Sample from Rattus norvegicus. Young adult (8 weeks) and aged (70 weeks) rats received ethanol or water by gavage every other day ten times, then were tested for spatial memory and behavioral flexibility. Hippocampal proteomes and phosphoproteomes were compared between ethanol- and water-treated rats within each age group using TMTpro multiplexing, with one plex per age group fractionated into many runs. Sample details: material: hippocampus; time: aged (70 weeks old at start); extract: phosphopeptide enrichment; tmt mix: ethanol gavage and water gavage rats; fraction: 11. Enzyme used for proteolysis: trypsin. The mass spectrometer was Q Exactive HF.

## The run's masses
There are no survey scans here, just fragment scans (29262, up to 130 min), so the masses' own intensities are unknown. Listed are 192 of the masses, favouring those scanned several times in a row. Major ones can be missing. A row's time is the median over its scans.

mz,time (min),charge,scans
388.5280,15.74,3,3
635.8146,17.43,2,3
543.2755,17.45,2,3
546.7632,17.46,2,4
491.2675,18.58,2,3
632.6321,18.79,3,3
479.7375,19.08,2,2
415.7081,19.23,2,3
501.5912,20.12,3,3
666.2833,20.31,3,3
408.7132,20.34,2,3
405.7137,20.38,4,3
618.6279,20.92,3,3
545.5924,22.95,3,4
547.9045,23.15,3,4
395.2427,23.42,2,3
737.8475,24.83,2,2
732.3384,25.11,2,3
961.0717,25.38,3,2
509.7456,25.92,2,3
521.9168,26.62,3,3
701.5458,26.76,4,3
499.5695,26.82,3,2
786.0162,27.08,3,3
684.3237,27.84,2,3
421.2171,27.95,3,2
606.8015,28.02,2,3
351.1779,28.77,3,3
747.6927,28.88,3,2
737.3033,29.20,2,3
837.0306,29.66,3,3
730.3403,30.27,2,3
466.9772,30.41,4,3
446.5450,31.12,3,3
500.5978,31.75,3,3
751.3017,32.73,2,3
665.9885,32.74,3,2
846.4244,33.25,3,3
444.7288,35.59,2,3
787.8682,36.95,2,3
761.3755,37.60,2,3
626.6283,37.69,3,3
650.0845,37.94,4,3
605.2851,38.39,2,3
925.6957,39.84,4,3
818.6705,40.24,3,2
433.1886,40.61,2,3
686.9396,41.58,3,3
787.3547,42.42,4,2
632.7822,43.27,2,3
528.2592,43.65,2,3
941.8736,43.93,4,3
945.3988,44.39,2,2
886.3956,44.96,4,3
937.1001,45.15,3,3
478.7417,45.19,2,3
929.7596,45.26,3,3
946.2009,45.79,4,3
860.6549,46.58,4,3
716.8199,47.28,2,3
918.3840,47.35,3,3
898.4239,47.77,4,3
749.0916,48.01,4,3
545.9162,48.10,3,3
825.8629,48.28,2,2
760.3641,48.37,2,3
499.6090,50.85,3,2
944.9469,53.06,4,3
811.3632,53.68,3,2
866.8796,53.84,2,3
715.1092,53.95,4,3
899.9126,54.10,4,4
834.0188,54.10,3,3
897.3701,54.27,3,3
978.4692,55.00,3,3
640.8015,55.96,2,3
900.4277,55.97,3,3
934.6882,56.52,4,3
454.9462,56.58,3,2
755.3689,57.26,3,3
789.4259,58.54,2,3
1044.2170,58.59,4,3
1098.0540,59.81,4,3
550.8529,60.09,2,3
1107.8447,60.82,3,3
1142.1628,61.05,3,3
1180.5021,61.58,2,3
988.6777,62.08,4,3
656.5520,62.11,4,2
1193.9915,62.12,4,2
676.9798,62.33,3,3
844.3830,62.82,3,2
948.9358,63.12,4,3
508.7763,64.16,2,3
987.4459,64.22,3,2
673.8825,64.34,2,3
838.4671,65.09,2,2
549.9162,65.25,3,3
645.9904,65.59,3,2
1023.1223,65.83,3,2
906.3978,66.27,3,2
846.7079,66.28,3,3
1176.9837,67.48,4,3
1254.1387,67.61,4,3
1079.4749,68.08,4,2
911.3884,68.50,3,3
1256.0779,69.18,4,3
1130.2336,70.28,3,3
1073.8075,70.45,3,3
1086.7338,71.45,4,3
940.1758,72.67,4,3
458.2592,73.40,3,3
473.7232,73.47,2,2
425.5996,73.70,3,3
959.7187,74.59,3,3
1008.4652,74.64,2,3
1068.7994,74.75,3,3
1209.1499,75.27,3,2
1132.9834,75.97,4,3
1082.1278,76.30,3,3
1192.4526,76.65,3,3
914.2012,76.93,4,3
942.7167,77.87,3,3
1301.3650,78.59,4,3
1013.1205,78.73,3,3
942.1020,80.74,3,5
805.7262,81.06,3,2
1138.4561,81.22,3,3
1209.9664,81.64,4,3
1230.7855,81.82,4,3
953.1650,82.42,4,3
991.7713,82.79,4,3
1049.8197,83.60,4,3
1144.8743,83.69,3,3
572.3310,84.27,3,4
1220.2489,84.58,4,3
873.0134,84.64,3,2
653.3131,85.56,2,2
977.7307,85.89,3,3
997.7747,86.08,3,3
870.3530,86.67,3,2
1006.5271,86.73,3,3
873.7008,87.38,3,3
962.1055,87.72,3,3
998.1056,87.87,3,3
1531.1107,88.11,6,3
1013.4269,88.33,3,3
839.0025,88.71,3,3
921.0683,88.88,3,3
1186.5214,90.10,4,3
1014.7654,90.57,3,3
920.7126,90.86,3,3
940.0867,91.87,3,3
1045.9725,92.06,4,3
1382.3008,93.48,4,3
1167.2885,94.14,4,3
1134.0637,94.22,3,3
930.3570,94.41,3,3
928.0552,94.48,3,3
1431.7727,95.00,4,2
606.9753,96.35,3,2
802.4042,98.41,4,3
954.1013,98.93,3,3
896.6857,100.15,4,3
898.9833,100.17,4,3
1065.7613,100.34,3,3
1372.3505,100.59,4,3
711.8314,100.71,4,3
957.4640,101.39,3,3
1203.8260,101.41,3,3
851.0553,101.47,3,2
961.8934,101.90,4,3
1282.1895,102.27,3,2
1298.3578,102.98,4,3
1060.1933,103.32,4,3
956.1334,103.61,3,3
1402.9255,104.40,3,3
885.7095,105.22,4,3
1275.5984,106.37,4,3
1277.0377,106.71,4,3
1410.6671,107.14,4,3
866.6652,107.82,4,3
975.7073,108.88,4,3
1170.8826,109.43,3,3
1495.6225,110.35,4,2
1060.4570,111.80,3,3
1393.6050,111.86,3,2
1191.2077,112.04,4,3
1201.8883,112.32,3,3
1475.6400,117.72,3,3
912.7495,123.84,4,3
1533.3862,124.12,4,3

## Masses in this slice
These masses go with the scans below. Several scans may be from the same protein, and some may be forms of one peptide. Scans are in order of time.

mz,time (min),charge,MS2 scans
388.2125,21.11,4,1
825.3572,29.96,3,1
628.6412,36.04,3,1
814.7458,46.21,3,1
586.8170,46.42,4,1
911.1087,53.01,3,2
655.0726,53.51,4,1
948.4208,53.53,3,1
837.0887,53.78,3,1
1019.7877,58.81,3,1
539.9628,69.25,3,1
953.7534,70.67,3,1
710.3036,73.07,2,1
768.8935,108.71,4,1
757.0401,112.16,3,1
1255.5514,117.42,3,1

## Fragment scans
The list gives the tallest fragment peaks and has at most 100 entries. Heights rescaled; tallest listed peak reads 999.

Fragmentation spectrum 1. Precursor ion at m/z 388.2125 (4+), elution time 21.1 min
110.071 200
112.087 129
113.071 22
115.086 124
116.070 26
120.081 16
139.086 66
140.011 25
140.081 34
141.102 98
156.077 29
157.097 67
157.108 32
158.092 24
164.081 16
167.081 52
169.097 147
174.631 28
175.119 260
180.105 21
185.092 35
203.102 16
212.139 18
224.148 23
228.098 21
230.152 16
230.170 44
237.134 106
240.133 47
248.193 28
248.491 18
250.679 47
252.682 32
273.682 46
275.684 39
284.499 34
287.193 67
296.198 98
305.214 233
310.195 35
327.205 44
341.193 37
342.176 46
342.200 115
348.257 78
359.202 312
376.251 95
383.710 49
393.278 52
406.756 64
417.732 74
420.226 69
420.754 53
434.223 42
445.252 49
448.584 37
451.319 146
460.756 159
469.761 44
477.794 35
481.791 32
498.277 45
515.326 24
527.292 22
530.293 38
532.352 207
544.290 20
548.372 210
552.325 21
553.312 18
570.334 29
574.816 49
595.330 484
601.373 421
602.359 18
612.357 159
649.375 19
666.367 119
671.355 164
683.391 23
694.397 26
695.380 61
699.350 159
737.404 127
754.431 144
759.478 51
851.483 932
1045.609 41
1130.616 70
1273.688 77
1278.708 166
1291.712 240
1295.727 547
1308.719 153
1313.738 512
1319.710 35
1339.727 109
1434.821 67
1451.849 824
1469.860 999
Explained peaks: 175.119 (y1 +R), 359.202 (y3 +PS), 180.105 (y3++), 612.357 (y5 +PR), 683.391 (y6 +A), 342.200 (y6++), 754.431 (y7 +A), 851.483 (y8 +P), 284.499 (y8+++), 376.251 (b1 +(+304.21)-A), 532.352 (b2 +R), 699.350 (b3 +S(+79.97)), 434.223 (b5++ +PA), 157.108 (y1-H2O), 158.092 (y1-NH3), 341.193 (y3-H2O), 342.176 (y3-NH3), 498.277 (y4-NH3), 595.330 (y5-NH3), 666.367 (y6-NH3), 737.404 (y7-NH3), 417.732 (y8-NH3++), 460.756 (y9-H3PO4++), 515.326 (b2-NH3), 601.373 (b3-H3PO4), 420.754 (b6-H3PO4++), 348.257 (a1), 671.355 (a3), 383.710 (precursor-H2O++++), 240.133 (PAA internal), 112.087 (R-NH3 immonium), 305.214 (intact tag)
Assignment: (+304.21)-ARS(+79.97)PAAPRPSR
Confidence: 0.99

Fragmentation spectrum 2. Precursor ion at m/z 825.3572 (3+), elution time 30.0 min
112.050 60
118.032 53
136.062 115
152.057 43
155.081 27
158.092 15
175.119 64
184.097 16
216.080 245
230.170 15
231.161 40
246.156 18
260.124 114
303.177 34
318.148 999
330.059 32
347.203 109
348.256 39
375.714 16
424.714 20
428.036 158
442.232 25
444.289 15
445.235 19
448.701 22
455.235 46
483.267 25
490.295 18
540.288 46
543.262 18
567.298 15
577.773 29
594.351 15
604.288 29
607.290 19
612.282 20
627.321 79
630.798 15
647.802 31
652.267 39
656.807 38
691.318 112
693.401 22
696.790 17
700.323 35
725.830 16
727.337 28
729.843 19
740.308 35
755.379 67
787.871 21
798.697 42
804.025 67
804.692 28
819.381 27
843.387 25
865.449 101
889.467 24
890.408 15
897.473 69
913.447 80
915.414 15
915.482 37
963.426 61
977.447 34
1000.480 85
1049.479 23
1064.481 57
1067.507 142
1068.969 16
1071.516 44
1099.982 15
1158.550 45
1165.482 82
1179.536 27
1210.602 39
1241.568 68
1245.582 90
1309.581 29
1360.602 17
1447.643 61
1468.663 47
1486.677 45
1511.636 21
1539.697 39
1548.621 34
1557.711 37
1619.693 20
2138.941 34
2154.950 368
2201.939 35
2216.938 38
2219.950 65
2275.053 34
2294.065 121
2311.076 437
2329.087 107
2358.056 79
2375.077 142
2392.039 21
Explained peaks: 175.119 (y1 +R), 246.156 (y2 +A), 303.177 (y3 +G), 604.288 (y6 +GPM(+15.99)), 691.318 (y7 +S), 819.381 (y8 +Q), 890.408 (y9 +A), 977.447 (y10 +S), 1064.481 (y11 +S), 1309.581 (y14 +SSA), 1511.636 (y16 +SD), 231.161 (b1++ +(+304.21)-R), 963.426 (b5), 1165.482 (b7 +SD), 158.092 (y1-NH3), 483.267 (y5-CH4SO), 540.288 (y6-CH4SO), 627.321 (y7-CH4SO), 755.379 (y8-CH4SO), 913.447 (y10-CH4SO), 1000.480 (y11-CH4SO), 1071.516 (y12-CH4SO), 1158.550 (y13-CH4SO), 1245.582 (y14-CH4SO), 1360.602 (y15-CH4SO), 1447.643 (y16-CH4SO), 1619.693 (y18-CH4SO), 693.401 (b3-H3PO4), 347.203 (b3-H3PO4++), 375.714 (b4-H3PO4++), 865.449 (b5-H3PO4), 1067.507 (b7-H3PO4), 577.773 (b8-H3PO4++), 1241.568 (b9-H3PO4), 656.807 (b10-H3PO4++), 696.790 (b10-H2O++), 700.323 (b11-H3PO4++), 740.308 (b11-H2O++), 1486.677 (b12-H3PO4), 1557.711 (b13-H3PO4), 843.387 (b14-H3PO4++), 915.414 (b16-H3PO4++), 804.025 (precursor-CH4SO+++)
Assignment: (+304.21)-RYS(+79.97)GDSDSSASSAQSGPM(+15.99)GAR
Confidence: 0.99

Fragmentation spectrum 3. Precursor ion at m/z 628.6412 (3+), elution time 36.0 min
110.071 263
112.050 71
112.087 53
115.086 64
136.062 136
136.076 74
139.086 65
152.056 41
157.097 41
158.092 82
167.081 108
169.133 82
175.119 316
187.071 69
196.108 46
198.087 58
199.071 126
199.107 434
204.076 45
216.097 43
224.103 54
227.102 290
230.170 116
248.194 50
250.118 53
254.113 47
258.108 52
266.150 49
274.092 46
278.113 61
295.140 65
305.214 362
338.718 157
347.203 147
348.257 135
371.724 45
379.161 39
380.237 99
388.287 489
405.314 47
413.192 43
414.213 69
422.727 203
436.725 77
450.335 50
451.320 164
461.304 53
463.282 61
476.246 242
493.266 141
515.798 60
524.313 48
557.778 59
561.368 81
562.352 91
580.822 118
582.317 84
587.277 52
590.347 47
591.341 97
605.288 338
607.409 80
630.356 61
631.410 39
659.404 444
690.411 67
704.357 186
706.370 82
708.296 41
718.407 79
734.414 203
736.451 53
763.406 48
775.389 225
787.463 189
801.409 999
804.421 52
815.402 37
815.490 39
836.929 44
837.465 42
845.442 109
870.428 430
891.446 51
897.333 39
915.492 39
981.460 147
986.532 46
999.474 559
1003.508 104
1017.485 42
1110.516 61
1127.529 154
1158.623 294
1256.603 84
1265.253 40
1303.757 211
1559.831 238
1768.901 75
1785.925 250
Explained peaks: no ion series assigned
Assignment: unassigned

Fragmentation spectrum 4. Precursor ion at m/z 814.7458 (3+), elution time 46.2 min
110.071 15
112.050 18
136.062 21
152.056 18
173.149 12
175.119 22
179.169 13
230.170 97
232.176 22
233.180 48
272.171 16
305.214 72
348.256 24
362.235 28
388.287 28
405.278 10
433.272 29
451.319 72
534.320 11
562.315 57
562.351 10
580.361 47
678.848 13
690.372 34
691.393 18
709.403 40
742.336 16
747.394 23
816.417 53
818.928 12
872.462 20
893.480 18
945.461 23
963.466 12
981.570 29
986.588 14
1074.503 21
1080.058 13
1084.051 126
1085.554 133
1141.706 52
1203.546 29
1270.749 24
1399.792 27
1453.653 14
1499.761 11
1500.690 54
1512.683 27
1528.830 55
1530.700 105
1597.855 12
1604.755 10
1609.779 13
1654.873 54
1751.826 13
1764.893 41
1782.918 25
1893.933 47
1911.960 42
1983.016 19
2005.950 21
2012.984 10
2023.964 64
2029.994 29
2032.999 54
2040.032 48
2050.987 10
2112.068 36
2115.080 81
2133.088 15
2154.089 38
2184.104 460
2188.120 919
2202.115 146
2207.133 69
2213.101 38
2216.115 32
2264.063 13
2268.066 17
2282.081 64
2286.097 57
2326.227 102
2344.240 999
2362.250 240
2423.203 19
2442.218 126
Explained peaks: 451.319 (y1 +K(+304.21)), 580.361 (y2 +E), 709.403 (y3 +E), 1141.706 (y4 +K(+304.21)), 1270.749 (y5 +E), 1399.792 (y6 +E), 1528.830 (y7 +E), 362.235 (b1 +(+304.21)-G), 433.272 (b2 +A), 562.315 (b3 +E), 690.372 (b4 +Q), 747.394 (b5 +G), 562.351 (y2-H2O), 691.393 (y3-H2O), 1597.855 (y8-H3PO4), 1654.873 (y9-H3PO4), 1782.918 (y10-H3PO4), 1911.960 (y11-H3PO4), 1983.016 (y12-H3PO4), 816.417 (b6-H3PO4), 945.461 (b7-H3PO4), 1074.503 (b8-H3PO4), 1203.546 (b9-H3PO4), 1764.893 (b11-H3PO4), 1893.933 (b12-H3PO4), 405.278 (a2), 534.320 (a3), 2442.218 (precursor), 305.214 (intact tag)
Assignment: (+304.21)-GAEQGS(+79.97)EEEK(+304.21)EEK(+304.21)
Confidence: 0.99

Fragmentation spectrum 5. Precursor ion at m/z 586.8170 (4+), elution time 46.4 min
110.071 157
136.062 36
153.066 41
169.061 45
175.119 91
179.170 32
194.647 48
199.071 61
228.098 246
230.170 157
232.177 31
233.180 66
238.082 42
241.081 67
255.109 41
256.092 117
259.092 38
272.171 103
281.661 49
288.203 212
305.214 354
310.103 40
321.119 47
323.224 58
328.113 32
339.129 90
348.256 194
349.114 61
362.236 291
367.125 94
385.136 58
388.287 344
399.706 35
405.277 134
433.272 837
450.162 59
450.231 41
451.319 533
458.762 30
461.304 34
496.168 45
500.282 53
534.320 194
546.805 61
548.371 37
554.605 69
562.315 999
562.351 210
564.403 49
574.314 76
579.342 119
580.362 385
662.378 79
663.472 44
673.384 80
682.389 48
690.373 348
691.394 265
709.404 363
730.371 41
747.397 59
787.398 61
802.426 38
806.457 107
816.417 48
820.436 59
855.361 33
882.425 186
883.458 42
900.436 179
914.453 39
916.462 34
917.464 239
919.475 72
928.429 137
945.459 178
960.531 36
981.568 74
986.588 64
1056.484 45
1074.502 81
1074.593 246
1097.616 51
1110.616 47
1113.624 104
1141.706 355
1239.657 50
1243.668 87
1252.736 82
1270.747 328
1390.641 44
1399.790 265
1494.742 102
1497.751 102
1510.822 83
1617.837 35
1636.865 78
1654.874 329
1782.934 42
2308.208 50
Against scan 4, this peptide measures about 97.98 Da lighter. Recurring here: that scan's b4, b5, y1, y2, y3, y4, y5 and y6.
Explained peaks: 451.319 (y1 +K(+304.21)), 580.362 (y2 +E), 709.404 (y3 +E), 1141.706 (y4 +K(+304.21)), 1270.747 (y5 +E), 1399.790 (y6 +E), 1654.874 (y9 +GS(-18.01)E), 1782.934 (y10 +Q), 362.236 (b1 +(+304.21)-G), 433.272 (b2 +A), 562.315 (b3 +E), 690.373 (b4 +Q), 747.397 (b5 +G), 816.417 (b6 +S(-18.01)), 945.459 (b7 +E), 1074.502 (b8 +E), 562.351 (y2-H2O), 691.394 (y3-H2O), 1252.736 (y5-H2O), 1510.822 (y7-H2O), 1636.865 (y9-H2O), 883.458 (y10-NH3++), 730.371 (b5-NH3), 928.429 (b7-NH3), 1056.484 (b8-H2O), 1617.837 (b10-H2O), 405.277 (a2), 534.320 (a3), 662.378 (a4), 917.464 (a7), 199.071 (S(-18.01)E internal), 238.082 (GS(-18.01)E-H2O internal), 241.081 (EE-H2O internal), 255.109 (QGS(-18.01) internal), 256.092 (GS(-18.01)E internal), 259.092 (EE internal), 310.103 (S(-18.01)EE-H2O internal), 328.113 (S(-18.01)EE internal), 385.136 (GS(-18.01)EE internal), 820.436 (EEEK(+304.21) internal), 305.214 (intact tag)
Assignment: (+304.21)-GAEQGS(-18.01)EEEK(+304.21)EEK(+304.21)
Confidence: 0.80
Alternatives: (+304.21)-GAEQGSE(-18.01)EEK(+304.21)EEK(+304.21) - 0.10
The doubt is over which residue is modified.

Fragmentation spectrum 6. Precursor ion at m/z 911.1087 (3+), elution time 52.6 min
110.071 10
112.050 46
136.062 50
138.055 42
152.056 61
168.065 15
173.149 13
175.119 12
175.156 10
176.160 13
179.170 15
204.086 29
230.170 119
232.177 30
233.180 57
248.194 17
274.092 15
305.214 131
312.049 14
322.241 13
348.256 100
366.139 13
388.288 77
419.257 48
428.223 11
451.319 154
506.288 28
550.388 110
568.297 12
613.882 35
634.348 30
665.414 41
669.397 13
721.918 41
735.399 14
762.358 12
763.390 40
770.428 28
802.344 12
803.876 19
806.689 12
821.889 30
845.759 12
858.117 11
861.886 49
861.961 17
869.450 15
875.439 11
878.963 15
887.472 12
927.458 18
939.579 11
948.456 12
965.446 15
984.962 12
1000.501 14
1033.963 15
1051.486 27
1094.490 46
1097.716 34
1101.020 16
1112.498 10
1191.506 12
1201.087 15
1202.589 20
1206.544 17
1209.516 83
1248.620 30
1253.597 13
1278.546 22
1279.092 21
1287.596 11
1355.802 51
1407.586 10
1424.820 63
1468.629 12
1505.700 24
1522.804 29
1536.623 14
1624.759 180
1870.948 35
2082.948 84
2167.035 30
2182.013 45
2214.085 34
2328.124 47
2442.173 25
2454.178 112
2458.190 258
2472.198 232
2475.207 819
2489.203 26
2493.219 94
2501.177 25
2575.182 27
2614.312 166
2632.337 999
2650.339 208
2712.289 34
Explained peaks: 451.319 (y1 +K(+304.21)), 550.388 (y2 +V), 665.414 (y3 +D), 1097.716 (y4 +K(+304.21)), 613.882 (y5++ +E), 1355.802 (y6 +E), 1522.804 (y7 +S(+79.97)), 927.458 (y10++ +SED), 984.962 (y11++ +D), 419.257 (b1 +(+304.21)-N), 506.288 (b2 +S), 634.348 (b3 +Q), 763.390 (b4 +E), 965.446 (b6 +DS), 1094.490 (b7 +E), 1209.516 (b8 +D), 1033.963 (b12++), 669.397 (y6-H2O++), 1424.820 (y7-H3PO4), 770.428 (y8-H3PO4++), 1870.948 (y11-H3PO4), 1000.501 (y12-H3PO4++), 1191.506 (b8-H2O), 1278.546 (b9-H3PO4), 1407.586 (b10-H3PO4), 1536.623 (b11-H3PO4), 735.399 (a4), 305.214 (intact tag)
Assignment: (+304.21)-NSQEDSEDS(+79.97)EEK(+304.21)DVK(+304.21)
Confidence: 0.99

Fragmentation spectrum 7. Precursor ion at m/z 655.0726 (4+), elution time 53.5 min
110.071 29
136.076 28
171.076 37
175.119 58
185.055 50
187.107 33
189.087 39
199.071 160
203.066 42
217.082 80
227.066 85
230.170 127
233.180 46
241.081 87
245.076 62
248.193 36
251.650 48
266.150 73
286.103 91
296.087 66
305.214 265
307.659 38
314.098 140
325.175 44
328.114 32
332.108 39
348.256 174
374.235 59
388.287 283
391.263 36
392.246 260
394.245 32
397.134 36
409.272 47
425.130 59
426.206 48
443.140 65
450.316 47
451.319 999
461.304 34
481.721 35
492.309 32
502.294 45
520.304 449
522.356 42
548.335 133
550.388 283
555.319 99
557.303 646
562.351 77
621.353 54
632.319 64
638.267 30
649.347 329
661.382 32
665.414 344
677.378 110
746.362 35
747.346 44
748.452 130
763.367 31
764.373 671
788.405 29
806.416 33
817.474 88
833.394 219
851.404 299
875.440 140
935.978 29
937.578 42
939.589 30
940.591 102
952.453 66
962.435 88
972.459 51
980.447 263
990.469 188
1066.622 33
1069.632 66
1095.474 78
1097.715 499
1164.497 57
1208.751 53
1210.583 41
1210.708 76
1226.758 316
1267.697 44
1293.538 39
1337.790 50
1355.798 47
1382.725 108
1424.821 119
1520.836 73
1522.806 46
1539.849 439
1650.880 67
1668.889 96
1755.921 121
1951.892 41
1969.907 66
Against scan 6, this peptide measures about 114.04 Da lighter. The peaks in common include that scan's y1, y2, y3, y4, y6 and y7. Moved by the same mass: that scan's b2 to 392.246 (b1 here), b3 to 520.304 (b2 here), b4 to 649.347 (b3 here), b6 to 851.404 (b5 here), b7 to 980.447 (b6 here).
Explained peaks: 451.319 (y1 +K(+304.21)), 550.388 (y2 +V), 665.414 (y3 +D), 1097.715 (y4 +K(+304.21)), 1226.758 (y5 +E), 1355.798 (y6 +E), 1522.806 (y7 +S(+79.97)), 392.246 (b1 +(+304.21)-S), 520.304 (b2 +Q), 649.347 (b3 +E), 764.373 (b4 +D), 851.404 (b5 +S), 980.447 (b6 +E), 1095.474 (b7 +D), 1208.751 (y5-H2O), 1337.790 (y6-H2O), 1424.821 (y7-H3PO4), 1539.849 (y8-H3PO4), 1668.889 (y9-H3PO4), 1755.921 (y10-H3PO4), 1951.892 (y11-NH3), 935.978 (y11-H3PO4++), 502.294 (b2-H2O), 632.319 (b3-NH3), 746.362 (b4-H2O), 747.346 (b4-NH3), 833.394 (b5-H2O), 962.435 (b6-H2O), 1164.497 (b8-H3PO4), 1293.538 (b9-H3PO4), 1969.907 (b12-H3PO4), 492.309 (a2), 621.353 (a3), 952.453 (a6), 185.055 (DS-H2O internal), 189.087 (SE-CO internal), 199.071 (SE-H2O internal), 203.066 (DS internal), 217.082 (SE internal), 227.066 (ED-H2O internal), 245.076 (ED internal), 314.098 (EDS-H2O internal), 332.108 (EDS internal), 548.335 (K(+304.21)D internal), 562.351 (EK(+304.21) internal), 677.378 (EK(+304.21)D internal), 806.416 (EEK(+304.21)D internal), 305.214 (intact tag)
Assignment: (+304.21)-SQEDSEDS(+79.97)EEK(+304.21)DVK(+304.21)
Confidence: 0.99

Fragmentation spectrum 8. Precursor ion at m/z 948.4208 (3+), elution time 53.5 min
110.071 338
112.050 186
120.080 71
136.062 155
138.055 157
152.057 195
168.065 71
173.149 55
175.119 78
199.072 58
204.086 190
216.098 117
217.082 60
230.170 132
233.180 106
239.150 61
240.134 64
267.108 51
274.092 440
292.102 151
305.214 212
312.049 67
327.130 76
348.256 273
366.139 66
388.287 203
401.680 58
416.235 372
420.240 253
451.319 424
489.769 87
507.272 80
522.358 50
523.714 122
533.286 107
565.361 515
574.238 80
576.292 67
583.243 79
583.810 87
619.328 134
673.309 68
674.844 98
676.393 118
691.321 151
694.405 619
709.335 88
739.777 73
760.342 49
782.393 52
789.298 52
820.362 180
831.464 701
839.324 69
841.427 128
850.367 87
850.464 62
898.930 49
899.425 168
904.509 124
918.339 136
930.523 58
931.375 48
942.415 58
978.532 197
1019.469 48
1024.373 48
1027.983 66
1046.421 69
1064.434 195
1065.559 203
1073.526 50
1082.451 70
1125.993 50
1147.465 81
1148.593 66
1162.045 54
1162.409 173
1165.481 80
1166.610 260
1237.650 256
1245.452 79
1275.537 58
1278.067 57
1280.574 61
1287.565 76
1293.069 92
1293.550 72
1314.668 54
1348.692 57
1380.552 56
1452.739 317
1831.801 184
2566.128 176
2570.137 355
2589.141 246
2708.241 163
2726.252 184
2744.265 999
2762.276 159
Explained peaks: 451.319 (y1 +K(+304.21)), 565.361 (y2 +N), 694.405 (y3 +E), 831.464 (y4 +H), 416.235 (y4++), 978.532 (y5 +F), 489.769 (y5++), 1065.559 (y6 +S), 533.286 (y6++), 1166.610 (y7 +T), 583.810 (y7++), 1237.650 (y8 +A), 619.328 (y8++), 1452.739 (y10 +SQ), 841.427 (y12++ +TQ), 1027.983 (y15++ +EED), 420.240 (b1 +(+304.21)-D), 507.272 (b2 +S), 789.298 (b4 +S(+79.97)D), 918.339 (b5 +E), 1162.409 (b7 +ED), 676.393 (y3-H2O), 1148.593 (y7-H2O), 1348.692 (y9-NH3), 674.844 (y9-NH3++), 782.393 (y11-NH3++), 1019.469 (y15-NH3++), 576.292 (b3-H3PO4), 691.321 (b4-H3PO4), 820.362 (b5-H3PO4), 1064.434 (b7-H3PO4), 1165.481 (b8-H3PO4), 1245.452 (b8-H2O), 1293.550 (b9-H3PO4), 942.415 (precursor-H2O+++), 199.072 (DT-H2O internal), 216.098 (QS internal), 217.082 (DT internal), 267.108 (HE internal), 110.071 (H immonium), 120.080 (F immonium), 305.214 (intact tag)
Assignment: (+304.21)-DSS(+79.97)DEEDTQSQATSFHENK(+304.21)
Confidence: 0.95

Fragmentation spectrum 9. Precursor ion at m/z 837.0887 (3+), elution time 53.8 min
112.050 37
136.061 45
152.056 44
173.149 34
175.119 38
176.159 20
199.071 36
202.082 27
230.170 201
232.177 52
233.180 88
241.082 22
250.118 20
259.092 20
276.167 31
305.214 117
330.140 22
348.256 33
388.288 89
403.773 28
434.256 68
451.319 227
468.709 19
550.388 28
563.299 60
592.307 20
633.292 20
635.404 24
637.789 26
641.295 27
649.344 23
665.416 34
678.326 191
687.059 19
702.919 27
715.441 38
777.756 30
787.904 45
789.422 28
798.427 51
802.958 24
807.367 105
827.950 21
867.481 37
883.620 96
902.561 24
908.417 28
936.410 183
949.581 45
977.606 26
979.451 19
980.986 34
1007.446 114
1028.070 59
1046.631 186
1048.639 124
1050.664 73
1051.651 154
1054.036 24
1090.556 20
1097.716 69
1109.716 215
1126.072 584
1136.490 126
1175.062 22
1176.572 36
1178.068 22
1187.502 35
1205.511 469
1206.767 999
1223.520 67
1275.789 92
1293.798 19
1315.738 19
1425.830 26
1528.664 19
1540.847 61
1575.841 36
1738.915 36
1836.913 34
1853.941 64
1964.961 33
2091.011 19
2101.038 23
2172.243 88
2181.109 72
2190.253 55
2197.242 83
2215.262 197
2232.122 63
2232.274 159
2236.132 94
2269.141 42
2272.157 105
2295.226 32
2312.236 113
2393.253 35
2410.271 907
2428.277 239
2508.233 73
Explained peaks: 451.319 (y1 +K(+304.21)), 883.620 (y2 +K(+304.21)), 1109.716 (y4 +PE), 1206.767 (y5 +P), 434.256 (b1 +(+304.21)-E), 563.299 (b2 +E), 678.326 (b3 +D), 807.367 (b4 +E), 936.410 (b5 +E), 1007.446 (b6 +A), 1136.490 (b7 +E), 1275.789 (y6-H3PO4), 702.919 (y7-H3PO4++), 802.958 (y9-H3PO4++), 867.481 (y10-H3PO4++), 1205.511 (b8-H3PO4), 1528.664 (b11-H3PO4), 980.986 (b12-H3PO4++), 908.417 (a5), 979.451 (a6), 305.214 (intact tag)
Assignment: (+304.21)-EEDEEAES(+79.97)PPEK(+304.21)K(+304.21)
Confidence: 0.99

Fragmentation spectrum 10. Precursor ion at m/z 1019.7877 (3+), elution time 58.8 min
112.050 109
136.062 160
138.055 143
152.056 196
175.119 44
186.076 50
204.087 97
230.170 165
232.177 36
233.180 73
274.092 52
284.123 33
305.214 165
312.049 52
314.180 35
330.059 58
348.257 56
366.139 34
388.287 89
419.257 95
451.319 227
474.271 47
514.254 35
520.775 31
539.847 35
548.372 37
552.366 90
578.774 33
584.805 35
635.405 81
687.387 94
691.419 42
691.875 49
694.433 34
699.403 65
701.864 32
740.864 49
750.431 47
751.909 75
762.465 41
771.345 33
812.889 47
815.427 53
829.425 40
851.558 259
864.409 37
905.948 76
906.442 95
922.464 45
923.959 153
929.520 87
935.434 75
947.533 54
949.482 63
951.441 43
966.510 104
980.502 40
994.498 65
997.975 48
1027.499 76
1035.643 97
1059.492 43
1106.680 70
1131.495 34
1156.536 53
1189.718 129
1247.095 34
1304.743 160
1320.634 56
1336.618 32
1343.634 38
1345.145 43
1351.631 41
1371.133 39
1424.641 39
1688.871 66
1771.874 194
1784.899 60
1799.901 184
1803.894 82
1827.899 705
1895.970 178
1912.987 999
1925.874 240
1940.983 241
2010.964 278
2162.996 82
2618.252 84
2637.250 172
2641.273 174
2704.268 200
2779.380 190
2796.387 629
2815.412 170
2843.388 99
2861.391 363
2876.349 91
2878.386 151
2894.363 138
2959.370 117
Explained peaks: 451.319 (y1 +K(+304.21)), 552.366 (y2 +T), 699.403 (y3 +M(+15.99)), 419.257 (b1 +(+304.21)-N), 851.558 (b2 +K(+304.21)), 1035.643 (b4 +PS), 1106.680 (b5 +A), 701.864 (b7++ +T(+79.97)D), 635.405 (y3-CH4SO), 750.431 (y4-CH4SO), 994.498 (y6-CH4SO), 1424.641 (y10-CH4SO), 1189.718 (b6-H3PO4), 1304.743 (b7-H3PO4), 951.441 (b12-H3PO4++), 305.214 (intact tag)
Assignment: (+304.21)-NK(+304.21)PSAT(+79.97)DS(+79.97)EGEDDEDM(+15.99)TK(+304.21)
Confidence: 0.90

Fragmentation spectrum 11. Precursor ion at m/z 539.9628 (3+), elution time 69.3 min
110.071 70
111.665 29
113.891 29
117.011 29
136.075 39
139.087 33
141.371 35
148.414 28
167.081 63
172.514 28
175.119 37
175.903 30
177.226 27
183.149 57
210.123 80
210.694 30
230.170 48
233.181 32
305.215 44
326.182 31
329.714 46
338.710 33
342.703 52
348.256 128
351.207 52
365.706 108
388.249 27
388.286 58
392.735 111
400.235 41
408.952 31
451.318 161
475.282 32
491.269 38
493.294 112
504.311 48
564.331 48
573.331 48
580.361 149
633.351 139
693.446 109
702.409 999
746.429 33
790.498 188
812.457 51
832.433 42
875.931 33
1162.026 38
Explained peaks: 451.318 (y1 +K(+304.21)), 580.361 (y2 +E), 693.446 (y3 +L), 790.498 (y4 +P), 493.294 (b2 +(+304.21)-TS), 564.331 (b3 +A), 338.710 (y3-NH3++), 475.282 (b2-H2O), 633.351 (b4-H3PO4), 305.215 (intact tag)
Assignment: (+304.21)-TSAS(+79.97)PPLEK(+304.21)
Confidence: 0.99

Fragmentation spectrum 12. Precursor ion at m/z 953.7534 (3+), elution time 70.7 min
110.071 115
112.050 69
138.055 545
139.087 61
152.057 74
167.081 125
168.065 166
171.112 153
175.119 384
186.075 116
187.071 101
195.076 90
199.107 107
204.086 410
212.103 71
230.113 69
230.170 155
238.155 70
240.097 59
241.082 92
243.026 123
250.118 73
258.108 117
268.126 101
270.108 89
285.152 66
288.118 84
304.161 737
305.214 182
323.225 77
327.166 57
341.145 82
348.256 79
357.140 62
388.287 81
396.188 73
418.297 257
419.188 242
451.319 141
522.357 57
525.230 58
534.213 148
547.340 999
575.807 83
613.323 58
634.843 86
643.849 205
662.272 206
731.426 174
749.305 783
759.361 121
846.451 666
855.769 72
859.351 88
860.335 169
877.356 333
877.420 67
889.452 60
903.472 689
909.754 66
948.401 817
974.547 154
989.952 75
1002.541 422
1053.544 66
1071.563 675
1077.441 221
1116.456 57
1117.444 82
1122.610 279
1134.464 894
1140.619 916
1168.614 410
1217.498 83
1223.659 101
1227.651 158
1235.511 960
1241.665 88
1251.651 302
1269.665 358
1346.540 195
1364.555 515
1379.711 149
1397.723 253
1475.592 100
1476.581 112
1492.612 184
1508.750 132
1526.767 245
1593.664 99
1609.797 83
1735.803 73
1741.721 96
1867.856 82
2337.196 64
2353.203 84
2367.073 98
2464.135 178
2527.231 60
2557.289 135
Explained peaks: 175.119 (y1 +R), 304.161 (y2 +E), 419.188 (y3 +D), 534.213 (y4 +D), 662.272 (y5 +Q), 749.305 (y6 +S), 877.356 (y7 +Q), 948.401 (y8 +A), 1077.441 (y9 +E), 1134.464 (y10 +G), 1235.511 (y11 +T), 1364.555 (y12 +E), 1492.612 (y13 +Q), 1593.664 (y14 +T), 418.297 (b1 +(+304.21)-L), 547.340 (b2 +E), 731.426 (b4 +PS), 846.451 (b5 +D), 903.472 (b6 +G), 1002.541 (b7 +V), 859.351 (y7-H2O), 860.335 (y7-NH3), 1116.456 (y10-H2O), 1117.444 (y10-NH3), 1217.498 (y11-H2O), 1346.540 (y12-H2O), 1475.592 (y13-NH3), 1071.563 (b8-H3PO4), 1168.614 (b9-H3PO4), 1269.665 (b10-H3PO4), 1397.723 (b11-H3PO4), 1526.767 (b12-H3PO4), 974.547 (a7), 171.112 (PT-CO internal), 187.071 (GE internal), 199.107 (PT internal), 212.103 (TQ-H2O internal), 230.113 (TQ internal), 240.097 (QE-H2O internal), 258.108 (QE internal), 270.108 (ETG-H2O internal), 288.118 (ETG internal), 327.166 (PTQ internal), 357.140 (PSDG internal), 305.214 (intact tag)
Assignment: (+304.21)-LEPSDGVS(+79.97)PTQETGEAQSQDDER
Confidence: 0.98

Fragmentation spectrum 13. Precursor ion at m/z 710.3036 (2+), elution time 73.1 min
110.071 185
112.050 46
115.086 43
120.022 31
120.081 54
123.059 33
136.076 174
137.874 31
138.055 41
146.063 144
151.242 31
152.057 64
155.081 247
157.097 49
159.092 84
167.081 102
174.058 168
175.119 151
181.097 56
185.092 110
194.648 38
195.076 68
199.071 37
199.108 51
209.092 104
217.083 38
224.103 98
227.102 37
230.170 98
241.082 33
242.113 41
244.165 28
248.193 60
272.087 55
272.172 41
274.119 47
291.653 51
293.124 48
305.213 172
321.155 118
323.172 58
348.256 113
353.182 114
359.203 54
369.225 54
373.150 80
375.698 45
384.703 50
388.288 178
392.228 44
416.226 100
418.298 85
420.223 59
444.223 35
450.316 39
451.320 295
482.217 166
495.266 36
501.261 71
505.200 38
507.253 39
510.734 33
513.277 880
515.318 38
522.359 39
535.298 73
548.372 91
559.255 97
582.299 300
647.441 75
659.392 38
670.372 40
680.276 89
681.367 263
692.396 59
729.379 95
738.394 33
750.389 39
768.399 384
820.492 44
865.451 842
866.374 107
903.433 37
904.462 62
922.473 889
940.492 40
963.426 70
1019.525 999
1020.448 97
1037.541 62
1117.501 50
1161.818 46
Explained peaks: 175.119 (y1 +R), 359.203 (y3 +PS), 416.226 (y4 +G), 513.277 (y5 +P), 680.276 (y6 +S(+79.97)), 866.374 (y8 +SV), 963.426 (y9 +P), 482.217 (y9++), 1020.448 (y10 +G), 1117.501 (y11 +P), 559.255 (y11++), 174.058 (b1 +(+42.01)-M), 495.266 (y5-H2O), 582.299 (y6-H3PO4), 291.653 (y6-H3PO4++), 681.367 (y7-H3PO4), 768.399 (y8-H3PO4), 384.703 (y8-H3PO4++), 865.451 (y9-H3PO4), 922.473 (y10-H3PO4), 1019.525 (y11-H3PO4), 146.063 (a1), 155.081 (PG internal), 157.097 (PS-CO internal), 167.081 (PS-H2O internal), 185.092 (PS internal), 199.108 (EP-CO internal), 209.092 (EP-H2O internal), 224.103 (GPS-H2O internal), 227.102 (EP internal), 242.113 (GPS internal)
Assignment: (+42.01)-MEPGPSVS(+79.97)PGPSR
Confidence: 0.99

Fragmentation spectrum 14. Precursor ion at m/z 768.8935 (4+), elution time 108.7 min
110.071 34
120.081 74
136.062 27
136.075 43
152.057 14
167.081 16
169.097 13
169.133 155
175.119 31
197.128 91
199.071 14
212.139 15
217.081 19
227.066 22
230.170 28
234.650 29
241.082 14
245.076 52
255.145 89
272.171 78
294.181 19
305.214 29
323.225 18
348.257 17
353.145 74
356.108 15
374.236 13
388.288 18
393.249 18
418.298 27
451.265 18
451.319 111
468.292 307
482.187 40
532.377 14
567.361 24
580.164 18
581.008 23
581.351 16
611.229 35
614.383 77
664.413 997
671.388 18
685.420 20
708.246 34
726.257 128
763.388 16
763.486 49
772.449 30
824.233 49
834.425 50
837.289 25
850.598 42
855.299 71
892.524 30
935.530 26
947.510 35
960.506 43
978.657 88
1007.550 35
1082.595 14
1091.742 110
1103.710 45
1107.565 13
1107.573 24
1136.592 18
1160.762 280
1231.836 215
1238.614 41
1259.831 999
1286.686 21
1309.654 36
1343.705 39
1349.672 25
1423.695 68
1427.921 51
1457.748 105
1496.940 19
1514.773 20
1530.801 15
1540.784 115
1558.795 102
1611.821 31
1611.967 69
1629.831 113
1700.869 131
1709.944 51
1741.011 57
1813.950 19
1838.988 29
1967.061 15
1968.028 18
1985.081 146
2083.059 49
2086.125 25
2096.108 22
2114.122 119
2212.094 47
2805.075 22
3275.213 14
Explained peaks: 175.119 (y1 +R), 272.171 (y2 +P), 468.292 (y4 +PV), 234.650 (y4++), 567.361 (y5 +V), 664.413 (y6 +P), 763.486 (y7 +V), 892.524 (y8 +E), 1007.550 (y9 +D), 1136.592 (y10 +E), 418.298 (b1 +(+304.21)-L), 850.598 (b2 +K(+304.21)), 978.657 (b3 +Q), 1091.742 (b4 +L), 255.145 (y2-NH3), 451.265 (y4-NH3), 1160.762 (b5-H3PO4), 1259.831 (b6-H3PO4), 1427.921 (b8-H3PO4), 1709.944 (b10-H3PO4), 1838.988 (b11-H3PO4), 1968.028 (b12-H3PO4), 2083.059 (b13-H3PO4), 2212.094 (b14-H3PO4), 169.097 (PA internal), 169.133 (VP-CO internal), 197.128 (VP internal), 217.081 (DE-CO internal), 227.066 (DE-H2O internal), 245.076 (DE internal), 294.181 (PVP internal), 393.249 (VPVP internal), 580.164 (PAS(+79.97)DE internal), 305.214 (intact tag)
Assignment: (+304.21)-LK(+304.21)QLS(+79.97)VPAS(+79.97)DEEDEVPVPVPR
Confidence: 0.99

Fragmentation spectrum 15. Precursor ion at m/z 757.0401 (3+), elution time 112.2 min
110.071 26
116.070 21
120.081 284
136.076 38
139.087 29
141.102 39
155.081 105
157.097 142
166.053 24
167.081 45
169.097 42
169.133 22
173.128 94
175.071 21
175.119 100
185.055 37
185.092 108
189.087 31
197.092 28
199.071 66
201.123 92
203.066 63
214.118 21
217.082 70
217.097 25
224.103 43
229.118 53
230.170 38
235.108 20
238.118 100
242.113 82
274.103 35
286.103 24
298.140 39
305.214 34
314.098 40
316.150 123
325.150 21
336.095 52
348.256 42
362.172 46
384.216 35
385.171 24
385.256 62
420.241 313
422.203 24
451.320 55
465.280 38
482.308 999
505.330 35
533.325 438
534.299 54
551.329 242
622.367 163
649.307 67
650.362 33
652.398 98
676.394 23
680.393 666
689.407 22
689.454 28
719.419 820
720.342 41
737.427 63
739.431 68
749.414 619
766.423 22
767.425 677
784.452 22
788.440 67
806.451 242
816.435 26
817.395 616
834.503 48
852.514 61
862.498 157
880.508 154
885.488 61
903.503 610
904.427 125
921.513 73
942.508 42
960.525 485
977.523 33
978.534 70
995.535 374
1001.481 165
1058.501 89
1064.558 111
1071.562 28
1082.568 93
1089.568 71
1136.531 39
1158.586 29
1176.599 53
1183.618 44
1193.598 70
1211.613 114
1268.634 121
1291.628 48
Explained peaks: 175.119 (y1 +R), 385.256 (y3 +PL), 482.308 (y4 +P), 649.307 (y5 +S(+79.97)), 720.342 (y6 +A), 817.395 (y7 +P), 904.427 (y8 +S), 1001.481 (y9 +P), 1058.501 (y10 +G), 420.241 (b1 +(+304.21)-D), 533.325 (b2 +L), 680.393 (b3 +F), 767.425 (b4 +S), 880.508 (b5 +L), 995.535 (b6 +D), 1082.568 (b7 +S), 1211.613 (b8 +E), 1268.634 (b9 +G), 465.280 (y4-NH3), 551.329 (y5-H3PO4), 316.150 (y5-H2O++), 622.367 (y6-H3PO4), 719.419 (y7-H3PO4), 806.451 (y8-H3PO4), 903.503 (y9-H3PO4), 960.525 (y10-H3PO4), 1089.568 (y11-H3PO4), 1176.599 (y12-H3PO4), 1291.628 (y13-H3PO4), 749.414 (b4-H2O), 862.498 (b5-H2O), 977.523 (b6-H2O), 1064.558 (b7-H2O), 1193.598 (b8-H2O), 505.330 (a2), 652.398 (a3), 739.431 (a4), 852.514 (a5), 1183.618 (a8), 141.102 (PA-CO internal), 155.081 (GP internal), 157.097 (PS-CO internal), 167.081 (PS-H2O internal), 169.097 (PA internal), 173.128 (SL-CO internal), 175.071 (DS-CO internal), 185.055 (DS-H2O internal), 185.092 (PS internal), 189.087 (SE-CO internal), 199.071 (SE-H2O internal), 201.123 (SL internal), 203.066 (DS internal), 217.082 (SE internal), 217.097 (FS-H2O internal), 224.103 (GPS-H2O internal), 229.118 (LD internal), 235.108 (FS internal), 242.113 (GPS internal), 274.103 (SEG internal), 336.095 (PAS(+79.97) internal), 120.081 (F immonium), 305.214 (intact tag)
Assignment: (+304.21)-DLFSLDSEGPSPAS(+79.97)PPLR
Confidence: 0.99

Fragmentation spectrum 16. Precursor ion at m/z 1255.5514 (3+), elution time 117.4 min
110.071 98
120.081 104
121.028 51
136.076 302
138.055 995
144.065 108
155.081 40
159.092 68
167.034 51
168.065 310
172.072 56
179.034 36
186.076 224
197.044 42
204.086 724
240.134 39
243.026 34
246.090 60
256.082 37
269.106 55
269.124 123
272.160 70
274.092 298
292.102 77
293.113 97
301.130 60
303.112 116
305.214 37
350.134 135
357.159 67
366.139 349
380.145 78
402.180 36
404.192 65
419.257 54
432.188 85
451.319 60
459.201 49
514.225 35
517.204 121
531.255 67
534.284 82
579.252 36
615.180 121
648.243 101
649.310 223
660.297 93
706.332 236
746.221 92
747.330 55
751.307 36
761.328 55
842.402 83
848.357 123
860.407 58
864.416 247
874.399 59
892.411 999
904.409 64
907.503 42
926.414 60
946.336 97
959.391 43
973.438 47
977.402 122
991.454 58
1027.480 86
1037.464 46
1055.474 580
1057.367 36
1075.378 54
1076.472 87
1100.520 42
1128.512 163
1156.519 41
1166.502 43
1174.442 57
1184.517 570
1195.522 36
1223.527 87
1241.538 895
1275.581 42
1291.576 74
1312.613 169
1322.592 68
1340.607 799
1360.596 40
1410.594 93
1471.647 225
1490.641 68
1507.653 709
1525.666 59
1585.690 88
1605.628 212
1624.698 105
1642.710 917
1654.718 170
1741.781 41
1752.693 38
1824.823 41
Explained peaks: 615.180 (y4), 746.221 (y5 +M), 946.336 (y7 +SI), 1075.378 (y8 +E), 1174.442 (y9 +V), 1605.628 (y13), 1752.693 (y14 +F), 419.257 (b1 +(+304.21)-N), 534.284 (b2 +D), 649.310 (b3 +D), 706.332 (b4 +G), 892.411 (b5 +W), 1055.474 (b6 +Y), 1184.517 (b7 +E), 1241.538 (b8 +G), 1340.607 (b9 +V), 1471.647 (b10 +M), 1585.690 (b11 +N), 1642.710 (b12 +G), 1741.781 (b13 +V), 380.145 (y3-H3PO4), 517.204 (y4-H3PO4), 648.243 (y5-H3PO4), 761.328 (y6-H3PO4), 848.357 (y7-H3PO4), 977.402 (y8-H3PO4), 1057.367 (y8-H2O), 1076.472 (y9-H3PO4), 1410.594 (y12-H3PO4), 1507.653 (y13-H3PO4), 1654.718 (y14-H3PO4), 874.399 (b5-H2O), 1037.464 (b6-H2O), 1166.502 (b7-H2O), 1223.527 (b8-H2O), 1322.592 (b9-H2O), 1624.698 (b12-H2O), 1824.823 (b14-H2O), 864.416 (a5), 1027.480 (a6), 1156.519 (a7), 1312.613 (a9), 155.081 (PG internal), 172.072 (NG internal), 246.090 (MN internal), 269.106 (MH internal), 269.124 (PGN internal), 272.160 (TGL internal), 293.113 (YE internal), 301.130 (HY internal), 303.112 (MNG internal), 350.134 (YEG internal), 402.180 (GVMN internal), 432.188 (PGNY internal), 531.255 (PGNYV internal), 660.297 (PGNYVE internal), 110.071 (H immonium), 120.081 (F immonium), 136.076 (Y immonium), 159.092 (W immonium), 305.214 (intact tag)
Assignment: (+304.21)-NDDGWYEGVMNGVTGLFPGNYVESIMHYS(+79.97)E
Confidence: 0.99

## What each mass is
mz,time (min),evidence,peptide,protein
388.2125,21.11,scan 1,(+304.21)-ARS(+79.97)PAAPRPSR,Gas2l1
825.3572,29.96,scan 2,(+304.21)-RYS(+79.97)GDSDSSASSAQSGPM(+15.99)GAR,Gas2l1
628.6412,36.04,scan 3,unknown,-
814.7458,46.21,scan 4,(+304.21)-GAEQGS(+79.97)EEEK(+304.21)EEK(+304.21),Abcf1
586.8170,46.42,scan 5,(+304.21)-GAEQGS(-18.01)EEEK(+304.21)EEK(+304.21) (site uncertain),Abcf1
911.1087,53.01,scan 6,(+304.21)-NSQEDSEDS(+79.97)EEK(+304.21)DVK(+304.21),Nucks1
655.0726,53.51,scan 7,(+304.21)-SQEDSEDS(+79.97)EEK(+304.21)DVK(+304.21),Nucks1
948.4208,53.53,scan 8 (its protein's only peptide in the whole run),(+304.21)-DSS(+79.97)DEEDTQSQATSFHENK(+304.21),Frmpd4 (rests on one peptide)
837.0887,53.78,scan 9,(+304.21)-EEDEEAES(+79.97)PPEK(+304.21)K(+304.21),Nucks1
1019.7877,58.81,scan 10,(+304.21)-NK(+304.21)PSAT(+79.97)DS(+79.97)EGEDDEDM(+15.99)TK(+304.21),Abcf1
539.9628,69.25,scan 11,(+304.21)-TSAS(+79.97)PPLEK(+304.21),Nucks1
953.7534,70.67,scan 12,(+304.21)-LEPSDGVS(+79.97)PTQETGEAQSQDDER,Sbf1
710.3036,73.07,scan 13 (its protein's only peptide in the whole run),(+42.01)-MEPGPSVS(+79.97)PGPSR,Trim35 (rests on one peptide)
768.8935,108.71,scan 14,(+304.21)-LK(+304.21)QLS(+79.97)VPAS(+79.97)DEEDEVPVPVPR,Abcf1
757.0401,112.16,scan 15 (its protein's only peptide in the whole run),(+304.21)-DLFSLDSEGPSPAS(+79.97)PPLR,Pagr1 (rests on one peptide)
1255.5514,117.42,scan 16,(+304.21)-NDDGWYEGVMNGVTGLFPGNYVESIMHYS(+79.97)E,Abi2

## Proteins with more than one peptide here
- Scans 1 and 2: 2 peptides of Growth arrest-specific 2 like 1 (Predicted), isoform CRA_b (Gas2l1, A6IKK5). These scans cover residues 350-370 and 480-490 of its 678 residues.
- Scans 4, 5, 10 and 14: 3 peptides of ATP-binding cassette sub-family F member 1 (Abcf1, Q6MG08). These scans cover residues 101-121, 190-207 and 222-234 of its 839 residues.
- Scans 6, 7, 9 and 11: 4 peptides of Nuclear ubiquitous casein and cyclin-dependent kinase substrate 1 (Nucks1, Q9EPJ0). These scans cover residues 53-67 and 207-228 of its 243 residues.